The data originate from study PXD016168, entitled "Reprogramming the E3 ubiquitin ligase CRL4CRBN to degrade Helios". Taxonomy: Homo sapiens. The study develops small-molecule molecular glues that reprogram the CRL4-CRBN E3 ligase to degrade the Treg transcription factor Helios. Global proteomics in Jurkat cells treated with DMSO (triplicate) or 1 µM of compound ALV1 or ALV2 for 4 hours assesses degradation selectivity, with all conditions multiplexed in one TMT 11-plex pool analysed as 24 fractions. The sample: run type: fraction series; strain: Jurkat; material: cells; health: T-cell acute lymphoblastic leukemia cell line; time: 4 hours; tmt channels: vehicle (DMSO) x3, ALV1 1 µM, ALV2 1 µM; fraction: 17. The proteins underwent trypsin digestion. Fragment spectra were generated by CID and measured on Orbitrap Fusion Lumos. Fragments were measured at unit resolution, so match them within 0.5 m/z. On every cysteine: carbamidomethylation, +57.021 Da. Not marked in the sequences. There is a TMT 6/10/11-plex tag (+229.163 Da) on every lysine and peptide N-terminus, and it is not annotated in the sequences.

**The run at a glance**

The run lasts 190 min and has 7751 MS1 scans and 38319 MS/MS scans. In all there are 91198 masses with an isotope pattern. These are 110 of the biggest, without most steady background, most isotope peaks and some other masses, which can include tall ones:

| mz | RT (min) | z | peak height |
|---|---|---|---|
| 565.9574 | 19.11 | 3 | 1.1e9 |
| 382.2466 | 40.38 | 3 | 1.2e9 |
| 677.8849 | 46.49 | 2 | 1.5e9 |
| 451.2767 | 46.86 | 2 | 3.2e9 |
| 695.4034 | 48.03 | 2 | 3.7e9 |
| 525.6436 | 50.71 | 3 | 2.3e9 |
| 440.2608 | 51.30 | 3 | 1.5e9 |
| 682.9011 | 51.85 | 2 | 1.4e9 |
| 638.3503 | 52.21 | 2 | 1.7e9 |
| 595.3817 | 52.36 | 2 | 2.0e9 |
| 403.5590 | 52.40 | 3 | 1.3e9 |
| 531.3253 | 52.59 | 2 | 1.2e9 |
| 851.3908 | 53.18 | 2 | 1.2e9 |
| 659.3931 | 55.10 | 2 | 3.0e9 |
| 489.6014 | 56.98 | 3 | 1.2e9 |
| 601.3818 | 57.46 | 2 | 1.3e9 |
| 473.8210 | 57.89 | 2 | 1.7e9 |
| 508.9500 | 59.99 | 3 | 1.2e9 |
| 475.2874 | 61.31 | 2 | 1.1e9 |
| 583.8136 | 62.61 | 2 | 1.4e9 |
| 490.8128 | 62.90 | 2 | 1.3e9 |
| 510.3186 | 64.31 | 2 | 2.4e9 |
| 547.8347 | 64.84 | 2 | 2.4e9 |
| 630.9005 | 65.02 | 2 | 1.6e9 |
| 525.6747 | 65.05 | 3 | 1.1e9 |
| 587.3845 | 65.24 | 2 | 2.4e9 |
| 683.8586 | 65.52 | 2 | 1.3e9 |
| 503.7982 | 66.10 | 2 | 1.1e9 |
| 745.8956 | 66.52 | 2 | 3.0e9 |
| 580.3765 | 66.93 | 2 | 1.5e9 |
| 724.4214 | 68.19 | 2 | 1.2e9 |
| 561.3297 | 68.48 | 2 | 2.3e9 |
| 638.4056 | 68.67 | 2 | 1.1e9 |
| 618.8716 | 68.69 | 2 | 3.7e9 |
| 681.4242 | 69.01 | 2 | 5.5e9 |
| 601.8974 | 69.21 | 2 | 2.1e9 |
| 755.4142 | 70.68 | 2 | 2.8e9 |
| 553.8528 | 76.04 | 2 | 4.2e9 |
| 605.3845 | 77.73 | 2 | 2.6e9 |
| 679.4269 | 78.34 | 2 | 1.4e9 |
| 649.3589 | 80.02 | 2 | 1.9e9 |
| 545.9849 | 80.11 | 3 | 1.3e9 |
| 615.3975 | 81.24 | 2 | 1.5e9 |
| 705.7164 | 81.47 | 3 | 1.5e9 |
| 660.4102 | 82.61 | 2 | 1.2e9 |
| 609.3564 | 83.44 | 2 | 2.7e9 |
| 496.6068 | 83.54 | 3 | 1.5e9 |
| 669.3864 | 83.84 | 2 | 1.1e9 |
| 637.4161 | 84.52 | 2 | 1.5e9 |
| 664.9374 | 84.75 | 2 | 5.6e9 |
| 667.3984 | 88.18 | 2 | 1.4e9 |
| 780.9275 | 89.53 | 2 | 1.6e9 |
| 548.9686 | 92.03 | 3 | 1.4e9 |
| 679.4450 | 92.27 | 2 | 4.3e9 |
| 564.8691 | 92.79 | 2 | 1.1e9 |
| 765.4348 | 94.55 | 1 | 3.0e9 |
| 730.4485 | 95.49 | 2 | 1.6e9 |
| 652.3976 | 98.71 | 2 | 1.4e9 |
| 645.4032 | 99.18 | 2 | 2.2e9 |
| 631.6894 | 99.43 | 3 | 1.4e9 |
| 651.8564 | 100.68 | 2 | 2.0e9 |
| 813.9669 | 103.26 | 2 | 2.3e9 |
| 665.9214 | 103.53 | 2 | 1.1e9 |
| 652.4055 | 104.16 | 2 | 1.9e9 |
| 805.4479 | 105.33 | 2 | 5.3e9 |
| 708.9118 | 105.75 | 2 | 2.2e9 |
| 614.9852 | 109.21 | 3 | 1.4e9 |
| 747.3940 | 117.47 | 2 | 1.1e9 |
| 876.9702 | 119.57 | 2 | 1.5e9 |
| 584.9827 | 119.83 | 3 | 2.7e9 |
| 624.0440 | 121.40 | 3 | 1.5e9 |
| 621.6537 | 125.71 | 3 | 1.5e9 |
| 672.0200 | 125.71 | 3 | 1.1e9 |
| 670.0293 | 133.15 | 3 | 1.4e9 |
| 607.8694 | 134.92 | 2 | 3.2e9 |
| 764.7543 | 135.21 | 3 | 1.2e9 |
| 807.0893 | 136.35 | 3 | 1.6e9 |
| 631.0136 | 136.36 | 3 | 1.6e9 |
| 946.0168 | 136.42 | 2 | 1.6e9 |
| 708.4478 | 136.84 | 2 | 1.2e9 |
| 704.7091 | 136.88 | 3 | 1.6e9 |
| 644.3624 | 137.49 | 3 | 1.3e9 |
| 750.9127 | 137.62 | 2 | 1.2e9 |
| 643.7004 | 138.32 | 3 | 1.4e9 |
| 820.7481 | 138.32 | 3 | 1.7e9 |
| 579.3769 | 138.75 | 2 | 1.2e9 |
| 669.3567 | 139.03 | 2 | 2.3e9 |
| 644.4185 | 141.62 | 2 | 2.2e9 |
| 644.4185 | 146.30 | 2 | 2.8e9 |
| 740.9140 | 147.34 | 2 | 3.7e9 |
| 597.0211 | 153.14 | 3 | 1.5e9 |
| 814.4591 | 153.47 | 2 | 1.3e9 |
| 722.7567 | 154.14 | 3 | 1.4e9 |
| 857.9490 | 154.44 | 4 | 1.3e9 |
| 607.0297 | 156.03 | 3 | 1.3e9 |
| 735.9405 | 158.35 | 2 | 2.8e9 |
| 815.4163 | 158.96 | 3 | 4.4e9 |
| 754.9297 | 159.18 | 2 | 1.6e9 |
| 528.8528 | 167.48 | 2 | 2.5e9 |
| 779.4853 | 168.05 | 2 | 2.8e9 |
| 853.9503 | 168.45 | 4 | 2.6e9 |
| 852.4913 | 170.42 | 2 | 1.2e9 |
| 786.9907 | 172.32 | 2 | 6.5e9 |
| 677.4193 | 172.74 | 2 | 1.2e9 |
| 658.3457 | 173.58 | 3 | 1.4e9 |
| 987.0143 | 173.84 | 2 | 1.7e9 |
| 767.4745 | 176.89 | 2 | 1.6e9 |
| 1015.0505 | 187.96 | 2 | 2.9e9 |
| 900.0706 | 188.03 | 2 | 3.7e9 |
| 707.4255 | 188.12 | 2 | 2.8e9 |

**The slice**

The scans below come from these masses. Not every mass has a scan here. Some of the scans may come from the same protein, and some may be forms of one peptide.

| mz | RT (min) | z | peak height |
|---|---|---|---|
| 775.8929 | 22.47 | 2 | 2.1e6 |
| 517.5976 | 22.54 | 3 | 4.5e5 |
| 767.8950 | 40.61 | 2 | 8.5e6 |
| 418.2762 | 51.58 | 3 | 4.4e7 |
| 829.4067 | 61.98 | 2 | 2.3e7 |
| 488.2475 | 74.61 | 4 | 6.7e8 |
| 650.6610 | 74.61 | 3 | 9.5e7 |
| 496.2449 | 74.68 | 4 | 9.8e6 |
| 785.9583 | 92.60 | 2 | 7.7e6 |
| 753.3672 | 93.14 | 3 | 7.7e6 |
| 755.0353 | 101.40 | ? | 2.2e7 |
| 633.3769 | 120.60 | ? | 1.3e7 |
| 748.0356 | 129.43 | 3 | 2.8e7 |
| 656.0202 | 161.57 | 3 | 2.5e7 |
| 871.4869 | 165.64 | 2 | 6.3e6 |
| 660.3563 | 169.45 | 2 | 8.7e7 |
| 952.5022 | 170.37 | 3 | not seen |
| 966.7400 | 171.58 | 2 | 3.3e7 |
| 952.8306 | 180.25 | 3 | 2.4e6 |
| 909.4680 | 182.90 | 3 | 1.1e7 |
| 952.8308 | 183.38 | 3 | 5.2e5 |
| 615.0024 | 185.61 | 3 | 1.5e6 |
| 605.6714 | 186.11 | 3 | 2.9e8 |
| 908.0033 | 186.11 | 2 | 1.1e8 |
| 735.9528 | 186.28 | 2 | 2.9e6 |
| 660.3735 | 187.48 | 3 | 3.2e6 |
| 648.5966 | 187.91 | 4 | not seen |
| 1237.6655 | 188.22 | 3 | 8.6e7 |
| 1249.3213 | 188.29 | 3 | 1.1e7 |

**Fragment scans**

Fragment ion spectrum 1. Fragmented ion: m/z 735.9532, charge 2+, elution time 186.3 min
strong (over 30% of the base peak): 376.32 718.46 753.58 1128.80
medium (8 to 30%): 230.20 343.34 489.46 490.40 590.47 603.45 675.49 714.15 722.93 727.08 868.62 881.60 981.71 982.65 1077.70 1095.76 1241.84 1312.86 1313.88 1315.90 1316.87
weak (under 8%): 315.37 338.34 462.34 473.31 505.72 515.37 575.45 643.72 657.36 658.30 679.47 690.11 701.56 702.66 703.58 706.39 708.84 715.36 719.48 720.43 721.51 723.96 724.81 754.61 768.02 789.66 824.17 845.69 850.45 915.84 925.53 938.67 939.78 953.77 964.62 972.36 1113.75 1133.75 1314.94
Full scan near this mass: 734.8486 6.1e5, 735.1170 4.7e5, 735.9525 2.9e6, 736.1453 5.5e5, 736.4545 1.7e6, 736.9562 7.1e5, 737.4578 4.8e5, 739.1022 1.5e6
Likeliest peptide: LFLDYTIK (0.99)
Protein: Kinetochore protein NDC80 homolog (NDC80, O14777)
Explained peaks: 376.32 y1, 489.46 y2, 590.47 y3, 753.58 y4, 868.62 y5, 981.71 y6, 1128.80 y7, 343.34 b1, 490.40 b2, 603.45 b3, 718.46 b4, 881.60 b5, 982.65 b6, 1095.76 b7, 1077.70 b7-H2O, 315.37 a1, 462.34 a2, 575.45 a3, 727.08 prec-H2O++, 719.48 b4 isotope, 754.61 y4 isotope

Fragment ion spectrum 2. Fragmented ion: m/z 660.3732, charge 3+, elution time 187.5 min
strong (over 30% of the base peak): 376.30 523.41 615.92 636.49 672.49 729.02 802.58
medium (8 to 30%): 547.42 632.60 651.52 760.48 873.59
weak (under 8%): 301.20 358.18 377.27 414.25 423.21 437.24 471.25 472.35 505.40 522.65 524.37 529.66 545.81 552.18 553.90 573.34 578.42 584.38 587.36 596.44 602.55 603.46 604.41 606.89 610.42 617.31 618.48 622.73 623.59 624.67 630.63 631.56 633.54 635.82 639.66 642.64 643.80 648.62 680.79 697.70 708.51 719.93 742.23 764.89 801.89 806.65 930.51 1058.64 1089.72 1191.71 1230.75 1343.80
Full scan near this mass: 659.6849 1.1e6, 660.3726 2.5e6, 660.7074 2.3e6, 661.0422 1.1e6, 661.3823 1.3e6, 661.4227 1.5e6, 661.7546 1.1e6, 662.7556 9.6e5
Likeliest peptide: AN[Deamidated]GMGVIGQDGLLFK (0.75)
Protein: Exosome complex component RRP40 (EXOSC3, Q9NQT5), if the peptide is right
Explained peaks: 376.30 y1, 523.41 y2, 636.49 y3, 806.65 y5, 553.90 y8++, 610.42 y9++, 604.41 b4, 760.48 b6, 873.59 b7, 930.51 b8, 1058.64 b9, 1230.75 b11, 615.92 b11++, 1343.80 b12, 672.49 b12++, 729.02 b13++, 802.58 b14++, 505.40 y2-H2O, 618.48 y3-H2O, 1089.72 y8-NH3, 578.42 b10-H2O++, 606.89 b11-H2O++, 377.27 y1 isotope, 524.37 y2 isotope

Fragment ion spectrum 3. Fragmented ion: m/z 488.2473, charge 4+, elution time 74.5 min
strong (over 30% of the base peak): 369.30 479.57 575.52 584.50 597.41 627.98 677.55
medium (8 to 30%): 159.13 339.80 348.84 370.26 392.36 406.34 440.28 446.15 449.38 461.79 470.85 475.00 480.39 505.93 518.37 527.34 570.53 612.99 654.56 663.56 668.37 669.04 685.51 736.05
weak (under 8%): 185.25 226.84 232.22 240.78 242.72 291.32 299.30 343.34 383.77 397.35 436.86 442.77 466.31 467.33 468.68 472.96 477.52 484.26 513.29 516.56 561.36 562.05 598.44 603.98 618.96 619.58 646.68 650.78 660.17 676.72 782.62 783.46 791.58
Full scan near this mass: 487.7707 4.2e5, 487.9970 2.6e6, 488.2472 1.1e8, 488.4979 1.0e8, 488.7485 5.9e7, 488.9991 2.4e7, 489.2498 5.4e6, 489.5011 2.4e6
Likeliest peptide: LHTDDELNWLDHGR (0.99)
Protein: Talin-1 (TLN1, Q9Y490)
Explained peaks: 232.22 y2, 369.30 y3, 484.26 y4, 597.41 y5, 392.36 y6++, 449.38 y7++, 505.93 y8++, 570.53 y9++, 627.98 y10++, 685.51 y11++, 736.05 y12++, 343.34 b1, 348.84 b4++, 406.34 b5++, 470.85 b6++, 527.34 b7++, 584.50 b8++, 677.55 b9++, 791.58 b11++, 466.31 y4-H2O, 518.37 b7-H2O++, 575.52 b8-H2O++, 668.37 b9-H2O++ or a4, 159.13 immonium W, 370.26 y3 isotope, 598.44 y5 isotope

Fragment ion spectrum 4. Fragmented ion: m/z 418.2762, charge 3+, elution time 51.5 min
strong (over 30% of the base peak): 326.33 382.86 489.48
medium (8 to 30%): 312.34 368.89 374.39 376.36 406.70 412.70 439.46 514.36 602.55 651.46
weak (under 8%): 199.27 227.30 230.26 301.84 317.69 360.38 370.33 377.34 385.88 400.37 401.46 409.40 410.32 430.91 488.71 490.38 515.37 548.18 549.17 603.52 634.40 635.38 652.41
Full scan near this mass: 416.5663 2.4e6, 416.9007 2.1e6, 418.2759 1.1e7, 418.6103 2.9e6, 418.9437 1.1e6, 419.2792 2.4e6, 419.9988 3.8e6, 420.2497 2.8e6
Likeliest peptide: GINHLLK (0.99)
Protein: DNA primase small subunit (PRIM1, P49642)
Explained peaks: 376.36 y1, 489.48 y2, 602.55 y3, 301.84 y3++, 370.33 y4++, 514.36 b3, 651.46 b4, 326.33 b4++, 382.86 b5++, 439.46 b6++, 634.40 b4-NH3, 412.70 prec-H2O+++, 377.34 y1 isotope, 490.38 y2 isotope, 515.37 b3 isotope, 603.52 y3 isotope, 635.38 b4-NH3 isotope, 652.41 b4 isotope

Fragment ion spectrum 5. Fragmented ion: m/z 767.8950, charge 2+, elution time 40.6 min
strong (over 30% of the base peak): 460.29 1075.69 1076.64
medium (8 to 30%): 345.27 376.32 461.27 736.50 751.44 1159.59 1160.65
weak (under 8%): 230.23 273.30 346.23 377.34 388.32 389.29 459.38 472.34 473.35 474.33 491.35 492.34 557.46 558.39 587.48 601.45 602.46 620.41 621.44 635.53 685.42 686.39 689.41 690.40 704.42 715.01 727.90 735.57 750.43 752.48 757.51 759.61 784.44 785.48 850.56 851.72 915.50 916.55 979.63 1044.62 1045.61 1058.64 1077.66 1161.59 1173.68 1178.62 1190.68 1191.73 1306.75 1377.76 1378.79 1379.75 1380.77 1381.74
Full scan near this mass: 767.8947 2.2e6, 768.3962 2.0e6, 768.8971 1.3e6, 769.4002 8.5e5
Likeliest peptide: DDPQVMEDK (0.99)
Protein: Proline-rich protein 3 (PRR3, P79522)
Explained peaks: 376.32 y1, 491.35 y2, 620.41 y3, 751.44 y4, 850.56 y5, 1075.69 y7, 1190.68 y8, 345.27 b1, 460.29 b2, 685.42 b4, 784.44 b5, 915.50 b6, 1044.62 b7, 1159.59 b8, 377.34 y1 isotope, 461.27 b2 isotope, 492.34 y2 isotope

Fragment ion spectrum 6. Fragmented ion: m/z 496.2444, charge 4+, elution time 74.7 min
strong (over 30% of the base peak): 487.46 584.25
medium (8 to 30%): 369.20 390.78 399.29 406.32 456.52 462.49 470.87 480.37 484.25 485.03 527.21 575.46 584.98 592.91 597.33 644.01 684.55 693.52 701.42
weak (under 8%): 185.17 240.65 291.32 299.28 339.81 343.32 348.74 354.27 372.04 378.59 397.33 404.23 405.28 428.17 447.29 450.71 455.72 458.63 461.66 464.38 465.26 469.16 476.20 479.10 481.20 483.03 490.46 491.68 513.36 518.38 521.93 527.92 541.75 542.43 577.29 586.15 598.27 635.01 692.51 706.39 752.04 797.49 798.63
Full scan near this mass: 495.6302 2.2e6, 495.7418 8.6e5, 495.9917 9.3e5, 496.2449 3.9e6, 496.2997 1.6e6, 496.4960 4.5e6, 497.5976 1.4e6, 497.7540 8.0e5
Against scan 3, this peptide measures about 31.99 Da heavier. The peaks in common include scan 3's b1, b5++, b6++, b7++, b8++, y3, y4 and y5. Shifted by that mass, divided by the ion's charge: that scan's b9++ to 693.52, y7++ to 465.26, y8++ to 521.93, y10++ to 644.01, y11++ to 701.42.
Likeliest peptide: LHTDDELNW[Dioxidation]LDHGR (0.90)
Protein: Talin-1 (TLN1, Q9Y490)
Explained peaks: 369.20 y3, 484.25 y4, 597.33 y5, 465.26 y7++, 521.93 y8++, 644.01 y10++, 701.42 y11++, 752.04 y12++, 343.32 b1, 480.37 b2, 406.32 b5++, 470.87 b6++, 527.21 b7++, 584.25 b8++, 693.52 b9++, 575.46 b8-H2O++, 684.55 b9-H2O++, 481.20 b2 isotope, 598.27 y5 isotope

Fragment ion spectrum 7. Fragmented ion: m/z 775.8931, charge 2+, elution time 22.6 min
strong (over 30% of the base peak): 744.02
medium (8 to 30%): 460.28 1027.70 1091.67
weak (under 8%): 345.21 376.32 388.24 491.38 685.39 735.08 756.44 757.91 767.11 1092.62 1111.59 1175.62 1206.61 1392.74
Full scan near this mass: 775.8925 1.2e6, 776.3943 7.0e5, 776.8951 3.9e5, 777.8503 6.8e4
Relative to scan 5, the neutral mass is about 16.00 Da heavier. The peaks in common include that scan's b1, b2, b4, y1 and y2. Shifted by that mass: scan 5's b8 to 1175.62, y7 to 1091.67, y8 to 1206.61.
Likeliest peptide: DDPQVM[Oxidation]EDK (0.99)
Protein: Proline-rich protein 3 (PRR3, P79522)
Explained peaks: 376.32 y1, 491.38 y2, 1091.67 y7, 1206.61 y8, 345.21 b1, 460.28 b2, 685.39 b4, 1175.62 b8, 767.11 prec-H2O++, 1092.62 y7 isotope

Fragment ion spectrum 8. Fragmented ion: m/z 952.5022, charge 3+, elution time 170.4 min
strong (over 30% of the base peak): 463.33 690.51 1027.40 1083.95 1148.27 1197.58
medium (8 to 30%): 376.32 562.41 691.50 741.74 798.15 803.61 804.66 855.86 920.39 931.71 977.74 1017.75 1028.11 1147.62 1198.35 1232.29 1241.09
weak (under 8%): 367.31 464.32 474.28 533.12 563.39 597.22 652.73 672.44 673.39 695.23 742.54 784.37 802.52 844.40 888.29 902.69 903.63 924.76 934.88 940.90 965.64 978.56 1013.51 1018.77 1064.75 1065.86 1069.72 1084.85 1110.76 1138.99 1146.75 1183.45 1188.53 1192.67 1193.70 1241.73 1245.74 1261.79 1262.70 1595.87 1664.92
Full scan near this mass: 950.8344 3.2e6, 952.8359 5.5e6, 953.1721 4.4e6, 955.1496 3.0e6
Likeliest peptide: HPSVESVVQCEIDEDVIQVSK (0.99)
Protein: Spermidine synthase (SRM, P19623)
Explained peaks: 376.32 y1, 463.33 y2, 562.41 y3, 690.51 y4, 803.61 y5, 902.69 y6, 1017.75 y7, 1146.75 y8, 1261.79 y9, 367.31 b1, 965.64 b7, 1064.75 b8, 533.12 b8++, 1192.67 b9, 741.74 b11++, 798.15 b12++, 855.86 b13++, 920.39 b14++, 977.74 b15++, 1027.40 b16++, 1083.95 b17++, 1147.62 b18++, 1197.58 b19++, 1241.09 b20++, 672.44 y4-H2O, 673.39 y4-NH3, 563.39 y3 isotope, 691.50 y4 isotope, 804.66 y5 isotope, 903.63 y6 isotope, 1018.77 y7 isotope, 1065.86 b8 isotope, 1193.70 b9 isotope, 1262.70 y9 isotope

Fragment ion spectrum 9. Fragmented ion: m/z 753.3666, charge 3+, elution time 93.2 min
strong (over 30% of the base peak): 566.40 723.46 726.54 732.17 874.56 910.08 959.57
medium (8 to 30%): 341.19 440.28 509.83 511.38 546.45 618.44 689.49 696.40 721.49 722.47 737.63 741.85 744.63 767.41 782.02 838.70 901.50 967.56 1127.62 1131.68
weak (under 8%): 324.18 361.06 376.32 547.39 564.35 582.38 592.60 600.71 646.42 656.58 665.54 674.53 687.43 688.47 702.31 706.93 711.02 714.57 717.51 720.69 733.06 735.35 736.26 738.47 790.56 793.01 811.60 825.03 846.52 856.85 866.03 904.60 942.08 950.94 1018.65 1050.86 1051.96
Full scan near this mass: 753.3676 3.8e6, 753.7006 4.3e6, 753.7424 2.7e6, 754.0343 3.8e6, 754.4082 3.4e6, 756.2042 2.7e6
Likeliest peptide: M[Oxidation]VAAATNNLCEAANAAVQGH (0.99)
Protein: Talin-1 (TLN1, Q9Y490)
Explained peaks: 341.19 y3, 440.28 y4, 511.38 y5, 582.38 y6, 696.40 y7, 767.41 y8, 967.56 y10, 1127.62 y11, 618.44 b4, 689.49 b5, 790.56 b6, 904.60 b7, 1018.65 b8, 509.83 b8++, 1131.68 b9, 566.40 b9++, 646.42 b10++, 711.02 b11++, 782.02 b13++, 874.56 b15++, 910.08 b16++, 959.57 b17++, 324.18 y3-NH3, 737.63 b12-H2O++

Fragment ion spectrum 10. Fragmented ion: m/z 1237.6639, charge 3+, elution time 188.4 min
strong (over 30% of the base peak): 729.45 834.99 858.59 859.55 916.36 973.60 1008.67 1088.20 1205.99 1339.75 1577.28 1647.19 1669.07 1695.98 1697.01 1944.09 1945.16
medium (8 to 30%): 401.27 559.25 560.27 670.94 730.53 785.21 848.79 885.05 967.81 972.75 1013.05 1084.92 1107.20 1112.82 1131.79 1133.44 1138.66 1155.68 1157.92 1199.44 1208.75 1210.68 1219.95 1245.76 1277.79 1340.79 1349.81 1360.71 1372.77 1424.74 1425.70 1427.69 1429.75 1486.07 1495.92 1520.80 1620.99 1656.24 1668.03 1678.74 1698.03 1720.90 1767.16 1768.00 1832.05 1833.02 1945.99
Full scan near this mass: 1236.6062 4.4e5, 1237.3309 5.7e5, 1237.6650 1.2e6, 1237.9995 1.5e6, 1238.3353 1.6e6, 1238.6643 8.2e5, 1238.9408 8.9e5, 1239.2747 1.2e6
Likeliest peptide: ICELLPEAAIN[Deamidated]DVYLAPLLQCLIEGLSAEPR (0.60); ICELLPEAAINDVYLAPLLQCLIEGLSAEPR picked at isotope +1 (0.30)
Either deamidation, or the instrument picked a heavier isotope.
Protein: Importin subunit beta-1 (KPNB1, Q14974)
Explained peaks (best match): 401.27 y3, 559.25 y5, 729.45 y7, 1372.77 y12, 1486.07 y13, 1695.98 y15, 848.79 y15++, 1767.16 y16, 1155.68 b8, 1339.75 b10, 1669.07 b13, 834.99 b13++, 1832.05 b14, 1945.16 b15, 1008.67 b16++, 1520.80 b25++, 1577.28 b26++, 1656.24 b28++, 1720.90 b29++, 1208.75 b9-H2O, 1647.19 b28-H2O++, 858.59 y8 or b5, 1427.69 b23++ or y26++, 730.53 y7 isotope, 1340.79 b10 isotope, 1768.00 y16 isotope, 1833.02 b14 isotope, 1945.99 b15 isotope

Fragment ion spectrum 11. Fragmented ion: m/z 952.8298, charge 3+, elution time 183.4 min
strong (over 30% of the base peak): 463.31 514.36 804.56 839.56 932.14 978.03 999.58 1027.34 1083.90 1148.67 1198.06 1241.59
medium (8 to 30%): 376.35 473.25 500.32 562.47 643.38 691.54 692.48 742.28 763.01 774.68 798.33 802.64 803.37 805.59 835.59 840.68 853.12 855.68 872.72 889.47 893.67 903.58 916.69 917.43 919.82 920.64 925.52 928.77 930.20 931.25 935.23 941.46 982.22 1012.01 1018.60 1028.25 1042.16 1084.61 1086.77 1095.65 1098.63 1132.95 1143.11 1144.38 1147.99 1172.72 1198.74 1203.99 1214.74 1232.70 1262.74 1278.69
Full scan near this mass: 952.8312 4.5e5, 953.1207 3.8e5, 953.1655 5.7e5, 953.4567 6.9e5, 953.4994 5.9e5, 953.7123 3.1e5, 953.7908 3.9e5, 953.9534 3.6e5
Against scan 8, the neutral mass is about 0.98 Da heavier. Recurring here: scan 8's b12++, b13++, b16++, b17++, b19++, y1, y2 and y3.
Likeliest peptide: HPSVESVVQCEIDEDVIQ[Deamidated]VSK (0.85)
Protein: Spermidine synthase (SRM, P19623)
Explained peaks: 376.35 y1, 463.31 y2, 562.47 y3, 691.54 y4, 804.56 y5, 903.58 y6, 1018.60 y7, 1262.74 y9, 798.33 b12++, 855.68 b13++, 1027.34 b16++, 1083.90 b17++, 1198.06 b19++, 1241.59 b20++, 1147.99 b18++ or y8, 692.48 y4 isotope, 805.59 y5 isotope

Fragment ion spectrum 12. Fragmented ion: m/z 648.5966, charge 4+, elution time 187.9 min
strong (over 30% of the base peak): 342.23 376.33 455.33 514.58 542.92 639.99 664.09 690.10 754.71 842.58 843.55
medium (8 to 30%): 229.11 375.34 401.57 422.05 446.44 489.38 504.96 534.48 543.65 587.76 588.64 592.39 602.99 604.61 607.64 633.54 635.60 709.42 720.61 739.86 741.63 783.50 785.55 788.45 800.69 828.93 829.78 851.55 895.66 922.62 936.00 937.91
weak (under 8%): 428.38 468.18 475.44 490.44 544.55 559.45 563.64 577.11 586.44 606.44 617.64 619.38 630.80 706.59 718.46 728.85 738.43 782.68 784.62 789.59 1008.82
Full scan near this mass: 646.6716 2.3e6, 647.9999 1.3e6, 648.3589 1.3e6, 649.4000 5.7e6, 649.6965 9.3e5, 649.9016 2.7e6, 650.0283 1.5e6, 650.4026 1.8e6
Likeliest peptide: DAAVMAFGCILEGPEPSQLK (0.99)
Protein: Importin subunit beta-1 (KPNB1, Q14974)
Explained peaks: 376.33 y1, 489.38 y2, 514.58 y7++, 542.92 y8++, 664.09 y10++, 720.61 y11++, 800.69 y12++, 828.93 y13++, 937.91 y15++, 586.44 b4, 788.45 b6, 633.54 b10++, 690.10 b11++, 754.71 b12++, 789.59 b6 isotope

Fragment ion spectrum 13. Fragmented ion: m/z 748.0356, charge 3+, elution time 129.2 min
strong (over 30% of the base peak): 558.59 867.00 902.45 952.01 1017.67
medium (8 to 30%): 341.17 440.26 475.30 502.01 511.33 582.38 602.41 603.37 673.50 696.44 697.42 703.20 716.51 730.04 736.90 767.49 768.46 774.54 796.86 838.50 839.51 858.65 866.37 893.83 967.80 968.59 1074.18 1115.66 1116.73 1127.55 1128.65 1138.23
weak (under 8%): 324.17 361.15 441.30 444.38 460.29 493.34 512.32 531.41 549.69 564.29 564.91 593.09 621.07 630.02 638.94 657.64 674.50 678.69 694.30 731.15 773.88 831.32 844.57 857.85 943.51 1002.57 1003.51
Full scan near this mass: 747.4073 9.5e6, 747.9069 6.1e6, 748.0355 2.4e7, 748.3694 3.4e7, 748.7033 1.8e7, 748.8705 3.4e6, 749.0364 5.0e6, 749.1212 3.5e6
Against scan 9, this peptide measures about 15.99 Da lighter. Shared peaks include that scan's y3, y4, y5, y6, y7, y8 and y11. Moved by the same mass, divided by the ion's charge: that scan's b4 to 602.41, b5 to 673.50, b6 to 774.54, b8 to 1002.57, b8++ to 502.01.
Likeliest peptide: MVAAATNNLCEAANAAVQGH (0.99)
Protein: Talin-1 (TLN1, Q9Y490)
Explained peaks: 341.17 y3, 440.26 y4, 511.33 y5, 582.38 y6, 696.44 y7, 767.49 y8, 838.50 y9, 1127.55 y11, 621.07 y12++, 361.15 b1, 460.29 b2, 531.41 b3, 602.41 b4, 673.50 b5, 774.54 b6, 1002.57 b8, 502.01 b8++, 1115.66 b9, 558.59 b9++, 703.20 b11++, 773.88 b13++, 866.37 b15++, 324.17 y3-NH3, 493.34 y5-H2O, 475.30 y10-H2O++, 441.30 y4 isotope, 512.32 y5 isotope, 697.42 y7 isotope, 1003.51 b8 isotope, 1116.73 b9 isotope

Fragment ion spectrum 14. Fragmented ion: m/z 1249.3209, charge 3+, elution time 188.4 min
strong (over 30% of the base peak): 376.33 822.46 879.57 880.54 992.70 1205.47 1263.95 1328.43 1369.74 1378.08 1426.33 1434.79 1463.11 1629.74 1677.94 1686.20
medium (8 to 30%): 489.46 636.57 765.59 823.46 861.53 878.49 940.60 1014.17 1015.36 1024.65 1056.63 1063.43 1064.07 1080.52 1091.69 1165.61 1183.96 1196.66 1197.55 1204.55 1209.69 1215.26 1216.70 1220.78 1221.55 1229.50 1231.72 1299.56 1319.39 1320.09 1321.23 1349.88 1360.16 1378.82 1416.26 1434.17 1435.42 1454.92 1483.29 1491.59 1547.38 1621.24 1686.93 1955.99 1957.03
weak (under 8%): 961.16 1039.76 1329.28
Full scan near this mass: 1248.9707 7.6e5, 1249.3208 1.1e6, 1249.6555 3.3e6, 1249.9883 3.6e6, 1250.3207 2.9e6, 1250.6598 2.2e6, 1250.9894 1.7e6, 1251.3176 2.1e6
Likeliest peptide: MFQSTAGSGGVQEDALM[Oxidation]AVSTLVEVLGGEFLK (0.65); M[Oxidation]FQSTAGSGGVQEDALMAVSTLVEVLGGEFLK (0.25)
The site of the modification is ambiguous.
Protein: Importin subunit beta-1 (KPNB1, Q14974)
Explained peaks (best match): 376.33 y1, 489.46 y2, 636.57 y3, 765.59 y4, 822.46 y5, 879.57 y6, 992.70 y7, 1091.69 y8, 1220.78 y9, 1183.96 y20++, 1426.33 y26++, 1039.76 b8, 1955.99 b17, 1014.17 b18++, 1063.43 b19++, 1263.95 b23++, 1328.43 b24++, 1378.08 b25++, 1434.17 b26++, 1463.11 b27++, 1491.59 b28++, 1629.74 b30++, 1686.20 b31++, 861.53 y6-H2O, 878.49 b6-NH3, 1677.94 b15-H2O, 1205.47 b22-H2O++, 1319.39 b24-H2O++, 823.46 y5 isotope, 880.54 y6 isotope, 1957.03 b17 isotope

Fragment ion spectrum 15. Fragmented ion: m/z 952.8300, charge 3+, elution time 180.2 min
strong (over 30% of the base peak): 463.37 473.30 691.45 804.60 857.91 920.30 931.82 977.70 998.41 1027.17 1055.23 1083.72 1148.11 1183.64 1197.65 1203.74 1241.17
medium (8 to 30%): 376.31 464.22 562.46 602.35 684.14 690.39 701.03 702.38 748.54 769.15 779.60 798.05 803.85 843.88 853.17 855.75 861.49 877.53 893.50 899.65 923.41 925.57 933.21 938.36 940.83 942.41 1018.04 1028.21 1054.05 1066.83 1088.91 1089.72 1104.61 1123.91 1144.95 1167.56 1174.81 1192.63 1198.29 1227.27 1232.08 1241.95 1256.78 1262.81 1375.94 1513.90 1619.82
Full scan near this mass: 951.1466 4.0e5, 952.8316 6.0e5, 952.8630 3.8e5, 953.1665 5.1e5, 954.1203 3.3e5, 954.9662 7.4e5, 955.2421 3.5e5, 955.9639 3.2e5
Same precursor as scan 11, but 3 min earlier. The peaks in common include scan 11's b17++, b20++, y1, y2, y3, y4, y5 and y9.
Likeliest peptide: HPSVESVVQCEIDEDVIQ[Deamidated]VSK (0.80)
Protein: Spermidine synthase (SRM, P19623), if the peptide is right
Explained peaks: 376.31 y1, 463.37 y2, 562.46 y3, 691.45 y4, 804.60 y5, 1262.81 y9, 1375.94 y10, 779.60 b5, 1192.63 b9, 798.05 b12++, 855.75 b13++, 920.30 b14++, 977.70 b15++, 1027.17 b16++, 1083.72 b17++, 1148.11 b18++, 1241.17 b20++, 1018.04 b16-H2O++, 464.22 y2 isotope

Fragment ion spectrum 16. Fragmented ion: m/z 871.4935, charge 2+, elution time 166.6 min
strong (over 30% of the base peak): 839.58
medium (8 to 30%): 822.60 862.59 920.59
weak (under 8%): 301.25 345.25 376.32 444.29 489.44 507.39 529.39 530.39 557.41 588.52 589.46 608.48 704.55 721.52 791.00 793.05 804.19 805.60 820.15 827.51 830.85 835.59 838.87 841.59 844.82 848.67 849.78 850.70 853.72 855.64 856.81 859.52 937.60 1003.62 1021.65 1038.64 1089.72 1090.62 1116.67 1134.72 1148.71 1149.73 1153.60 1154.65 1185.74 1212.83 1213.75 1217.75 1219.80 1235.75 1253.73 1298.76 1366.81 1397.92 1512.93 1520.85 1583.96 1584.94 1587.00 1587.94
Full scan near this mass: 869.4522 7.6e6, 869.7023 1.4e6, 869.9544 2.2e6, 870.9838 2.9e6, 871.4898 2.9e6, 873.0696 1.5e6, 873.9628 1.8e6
Likeliest peptide: DVLFTDTITMK (0.99)
Protein: Rapamycin-insensitive companion of mTOR (RICTOR, Q6R327)
Explained peaks: 376.32 y1, 507.39 y2, 608.48 y3, 721.52 y4, 822.60 y5, 937.60 y6, 1038.64 y7, 1185.74 y8, 1298.76 y9, 345.25 b1, 444.29 b2, 557.41 b3, 920.59 b6, 1134.72 b8, 1235.75 b9, 1366.81 b10, 1003.62 b7-H2O, 1116.67 b8-H2O, 1217.75 b9-H2O, 529.39 a3, 862.59 prec-H2O++

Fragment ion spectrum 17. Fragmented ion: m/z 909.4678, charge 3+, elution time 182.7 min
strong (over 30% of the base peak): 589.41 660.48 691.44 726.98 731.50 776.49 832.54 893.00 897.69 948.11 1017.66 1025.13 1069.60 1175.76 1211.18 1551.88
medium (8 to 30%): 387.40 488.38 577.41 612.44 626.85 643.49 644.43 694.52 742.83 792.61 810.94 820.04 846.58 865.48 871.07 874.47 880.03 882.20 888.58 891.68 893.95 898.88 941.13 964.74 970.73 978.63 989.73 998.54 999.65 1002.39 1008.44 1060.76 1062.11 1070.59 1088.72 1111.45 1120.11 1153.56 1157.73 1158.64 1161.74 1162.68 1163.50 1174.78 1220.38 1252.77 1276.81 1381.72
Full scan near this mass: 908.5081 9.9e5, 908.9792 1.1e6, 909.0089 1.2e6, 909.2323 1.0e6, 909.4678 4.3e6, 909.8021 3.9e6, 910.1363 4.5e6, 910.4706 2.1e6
Likeliest peptide: GM[Oxidation]FLSQEDVEAVSANATAATTVLR (0.99)
Protein: REST corepressor 1 (RCOR1, Q9UKL0)
Explained peaks: 387.40 y3, 488.38 y4, 589.41 y5, 660.48 y6, 731.50 y7, 832.54 y8, 1017.66 y10, 1088.72 y11, 1175.76 y12, 694.52 b4, 1153.56 b8, 1252.77 b9, 1381.72 b10, 691.44 b10++, 726.98 b11++, 1551.88 b12, 776.49 b12++, 820.04 b13++, 948.11 b16++, 998.54 b17++, 1069.60 b19++, 1120.11 b20++, 1220.38 b22++, 1276.81 b23++, 643.49 y6-NH3, 1157.73 y12-H2O, 964.74 y19-H2O++, 810.94 b13-H2O++, 846.58 b14-H2O++, 989.73 b17-H2O++, 1025.13 b18-H2O++, 1060.76 b19-H2O++, 1161.74 b21-H2O++, 1211.18 b22-H2O++, 1158.64 y12-H2O isotope

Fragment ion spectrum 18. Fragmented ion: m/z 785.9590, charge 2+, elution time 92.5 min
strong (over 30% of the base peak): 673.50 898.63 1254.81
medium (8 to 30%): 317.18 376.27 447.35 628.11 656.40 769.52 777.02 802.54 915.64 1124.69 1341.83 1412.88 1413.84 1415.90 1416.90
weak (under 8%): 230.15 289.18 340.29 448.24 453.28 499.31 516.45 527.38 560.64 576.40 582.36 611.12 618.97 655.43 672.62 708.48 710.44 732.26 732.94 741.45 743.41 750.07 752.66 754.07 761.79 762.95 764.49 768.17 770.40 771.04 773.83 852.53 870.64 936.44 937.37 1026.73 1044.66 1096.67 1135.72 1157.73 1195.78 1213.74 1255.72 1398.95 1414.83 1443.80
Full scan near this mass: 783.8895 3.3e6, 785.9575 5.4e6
Likeliest peptide: SPLELEPEAK (0.99)
Protein: DNA damage-binding protein 2 (DDB2, Q92466)
Explained peaks: 376.27 y1, 447.35 y2, 576.40 y3, 673.50 y4, 802.54 y5, 915.64 y6, 1044.66 y7, 1254.81 y9, 628.11 y9++, 317.18 b1, 527.38 b3, 656.40 b4, 769.52 b5, 898.63 b6, 1124.69 b8, 1195.78 b9, 655.43 y4-H2O, 1026.73 y7-H2O, 289.18 a1, 499.31 a3, 741.45 a5, 870.64 a6, 777.02 prec-H2O++, 448.24 y2 isotope, 770.40 b5 isotope, 1255.72 y9 isotope

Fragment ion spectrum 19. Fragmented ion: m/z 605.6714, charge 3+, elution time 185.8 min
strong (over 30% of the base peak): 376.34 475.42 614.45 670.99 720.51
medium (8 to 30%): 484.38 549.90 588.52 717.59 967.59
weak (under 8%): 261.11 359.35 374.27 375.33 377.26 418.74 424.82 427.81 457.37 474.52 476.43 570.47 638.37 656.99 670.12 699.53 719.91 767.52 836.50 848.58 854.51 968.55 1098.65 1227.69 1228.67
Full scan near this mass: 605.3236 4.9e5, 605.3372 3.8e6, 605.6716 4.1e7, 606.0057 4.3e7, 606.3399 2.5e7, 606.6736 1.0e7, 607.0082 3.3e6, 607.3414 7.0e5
Likeliest peptide: SSAYESLMEIVK (0.99)
Protein: Importin subunit beta-1 (KPNB1, Q14974)
Explained peaks: 376.34 y1, 475.42 y2, 588.52 y3, 717.59 y4, 848.58 y5, 424.82 y5++, 767.52 b5, 854.51 b6, 967.59 b7, 484.38 b7++, 1098.65 b8, 549.90 b8++, 1227.69 b9, 614.45 b9++, 720.51 b11++, 670.99 y9++ or b10++, 377.26 y1 isotope, 476.43 y2 isotope, 968.55 b7 isotope, 1228.67 b9 isotope

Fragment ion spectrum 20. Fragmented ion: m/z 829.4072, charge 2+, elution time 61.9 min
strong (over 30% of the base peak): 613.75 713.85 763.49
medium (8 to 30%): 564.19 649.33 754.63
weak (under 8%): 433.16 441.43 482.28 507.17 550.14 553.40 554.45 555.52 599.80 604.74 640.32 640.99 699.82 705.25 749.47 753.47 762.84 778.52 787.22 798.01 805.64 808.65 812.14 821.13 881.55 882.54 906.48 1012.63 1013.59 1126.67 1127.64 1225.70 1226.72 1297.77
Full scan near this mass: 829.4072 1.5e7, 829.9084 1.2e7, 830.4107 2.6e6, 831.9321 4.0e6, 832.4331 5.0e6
Likeliest peptide: DHASIQMNVAEVD (0.99)
Protein: Small ribosomal subunit protein eS21 (RPS21, P63220)
Explained peaks: 640.32 b4, 753.47 b5, 881.55 b6, 1012.63 b7, 1126.67 b8, 564.19 b8++, 1225.70 b9, 613.75 b9++, 649.33 b10++, 713.85 b11++

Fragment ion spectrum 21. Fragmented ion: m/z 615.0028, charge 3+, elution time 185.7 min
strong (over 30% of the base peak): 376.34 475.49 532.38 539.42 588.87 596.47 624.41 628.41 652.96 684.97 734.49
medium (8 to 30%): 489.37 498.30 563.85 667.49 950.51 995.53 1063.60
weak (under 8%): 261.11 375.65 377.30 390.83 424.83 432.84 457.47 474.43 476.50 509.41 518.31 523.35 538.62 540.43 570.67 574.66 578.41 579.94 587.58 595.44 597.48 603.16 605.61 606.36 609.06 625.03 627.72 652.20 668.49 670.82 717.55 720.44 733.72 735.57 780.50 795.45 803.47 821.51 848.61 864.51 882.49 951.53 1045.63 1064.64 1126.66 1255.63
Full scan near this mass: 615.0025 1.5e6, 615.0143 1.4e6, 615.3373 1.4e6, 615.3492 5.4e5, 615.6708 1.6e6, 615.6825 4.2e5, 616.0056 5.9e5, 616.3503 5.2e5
Likeliest peptide: SS[Formyl]AYESLMEIVK (0.45); S[Formyl]SAYESLMEIVK (0.40)
The site of the modification is ambiguous.
Protein: Importin subunit beta-1 (KPNB1, Q14974)
Explained peaks (best match): 376.34 y1, 475.49 y2, 717.55 y4, 882.49 b6, 995.53 b7, 498.30 b7++, 563.85 b8++, 1255.63 b9, 628.41 b9++, 684.97 b10++, 734.49 b11++, 489.37 b7-H2O++, 377.30 y1 isotope, 476.50 y2 isotope

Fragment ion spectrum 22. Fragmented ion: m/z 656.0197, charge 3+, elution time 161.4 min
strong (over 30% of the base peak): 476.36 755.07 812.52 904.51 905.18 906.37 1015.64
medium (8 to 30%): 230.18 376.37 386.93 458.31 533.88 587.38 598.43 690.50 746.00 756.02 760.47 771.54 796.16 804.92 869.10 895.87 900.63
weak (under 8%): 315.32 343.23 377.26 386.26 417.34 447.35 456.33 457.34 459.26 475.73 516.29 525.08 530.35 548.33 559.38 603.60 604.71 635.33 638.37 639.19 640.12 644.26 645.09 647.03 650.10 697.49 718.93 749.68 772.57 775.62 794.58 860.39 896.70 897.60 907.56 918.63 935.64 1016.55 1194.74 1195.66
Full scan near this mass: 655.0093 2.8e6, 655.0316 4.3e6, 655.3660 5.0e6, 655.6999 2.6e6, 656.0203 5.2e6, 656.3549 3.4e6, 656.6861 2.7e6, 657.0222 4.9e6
Likeliest peptide: not identified

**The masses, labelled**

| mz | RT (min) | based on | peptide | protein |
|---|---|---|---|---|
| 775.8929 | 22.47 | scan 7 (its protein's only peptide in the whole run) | DDPQVM[Oxidation]EDK | PRR3 (rests on one peptide) |
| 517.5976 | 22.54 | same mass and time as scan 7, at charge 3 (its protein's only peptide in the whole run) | DDPQVM[Oxidation]EDK | PRR3 (rests on one peptide) |
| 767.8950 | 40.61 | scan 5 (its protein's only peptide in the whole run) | DDPQVMEDK | PRR3 (rests on one peptide) |
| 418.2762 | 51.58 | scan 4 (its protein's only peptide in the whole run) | GINHLLK | PRIM1 (rests on one peptide) |
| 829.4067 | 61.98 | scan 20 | DHASIQMNVAEVD | RPS21 |
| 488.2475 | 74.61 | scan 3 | LHTDDELNWLDHGR | TLN1 |
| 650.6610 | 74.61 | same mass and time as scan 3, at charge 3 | LHTDDELNWLDHGR | TLN1 |
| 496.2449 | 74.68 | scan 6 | LHTDDELNW[Dioxidation]LDHGR | TLN1 |
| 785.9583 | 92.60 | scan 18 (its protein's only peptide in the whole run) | SPLELEPEAK | DDB2 (rests on one peptide) |
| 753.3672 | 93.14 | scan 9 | M[Oxidation]VAAATNNLCEAANAAVQGH | TLN1 |
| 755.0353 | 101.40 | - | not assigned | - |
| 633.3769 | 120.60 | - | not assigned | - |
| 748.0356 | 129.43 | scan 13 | MVAAATNNLCEAANAAVQGH | TLN1 |
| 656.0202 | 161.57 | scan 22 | not assigned | - |
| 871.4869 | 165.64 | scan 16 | DVLFTDTITMK | RICTOR |
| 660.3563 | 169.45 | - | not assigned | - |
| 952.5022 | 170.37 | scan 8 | HPSVESVVQCEIDEDVIQVSK | SRM |
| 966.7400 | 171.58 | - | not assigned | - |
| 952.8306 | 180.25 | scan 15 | HPSVESVVQCEIDEDVIQ[Deamidated]VSK (uncertain) | SRM, if the peptide is right |
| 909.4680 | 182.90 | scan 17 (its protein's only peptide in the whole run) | GM[Oxidation]FLSQEDVEAVSANATAATTVLR | RCOR1 (rests on one peptide) |
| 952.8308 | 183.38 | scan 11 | HPSVESVVQCEIDEDVIQ[Deamidated]VSK | SRM |
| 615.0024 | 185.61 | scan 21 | SS[Formyl]AYESLMEIVK (site uncertain) | KPNB1 |
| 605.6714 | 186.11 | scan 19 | SSAYESLMEIVK | KPNB1 |
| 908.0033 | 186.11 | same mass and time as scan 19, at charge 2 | SSAYESLMEIVK | KPNB1 |
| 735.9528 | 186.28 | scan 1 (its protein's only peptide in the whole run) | LFLDYTIK | NDC80 (rests on one peptide) |
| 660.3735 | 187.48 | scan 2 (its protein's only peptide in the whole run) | AN[Deamidated]GMGVIGQDGLLFK (uncertain) | EXOSC3, if the peptide is right (rests on one peptide) |
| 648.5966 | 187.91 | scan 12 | DAAVMAFGCILEGPEPSQLK | KPNB1 |
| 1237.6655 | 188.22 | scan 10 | ICELLPEAAIN[Deamidated]DVYLAPLLQCLIEGLSAEPR (uncertain) | KPNB1 |
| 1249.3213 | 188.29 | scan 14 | MFQSTAGSGGVQEDALM[Oxidation]AVSTLVEVLGGEFLK (site uncertain) | KPNB1 |

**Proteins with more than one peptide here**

- Scans 3, 6, 9 and 13: 2 peptides of Talin-1 (TLN1, Q9Y490). These scans cover residues 165-178 and 2399-2418 of its 2541 residues.
- Scans 10, 12, 14, 19 and 21: 4 peptides of Importin subunit beta-1 (KPNB1, Q14974). These scans cover residues 384-403, 435-465, 526-537 and 614-645 of its 876 residues.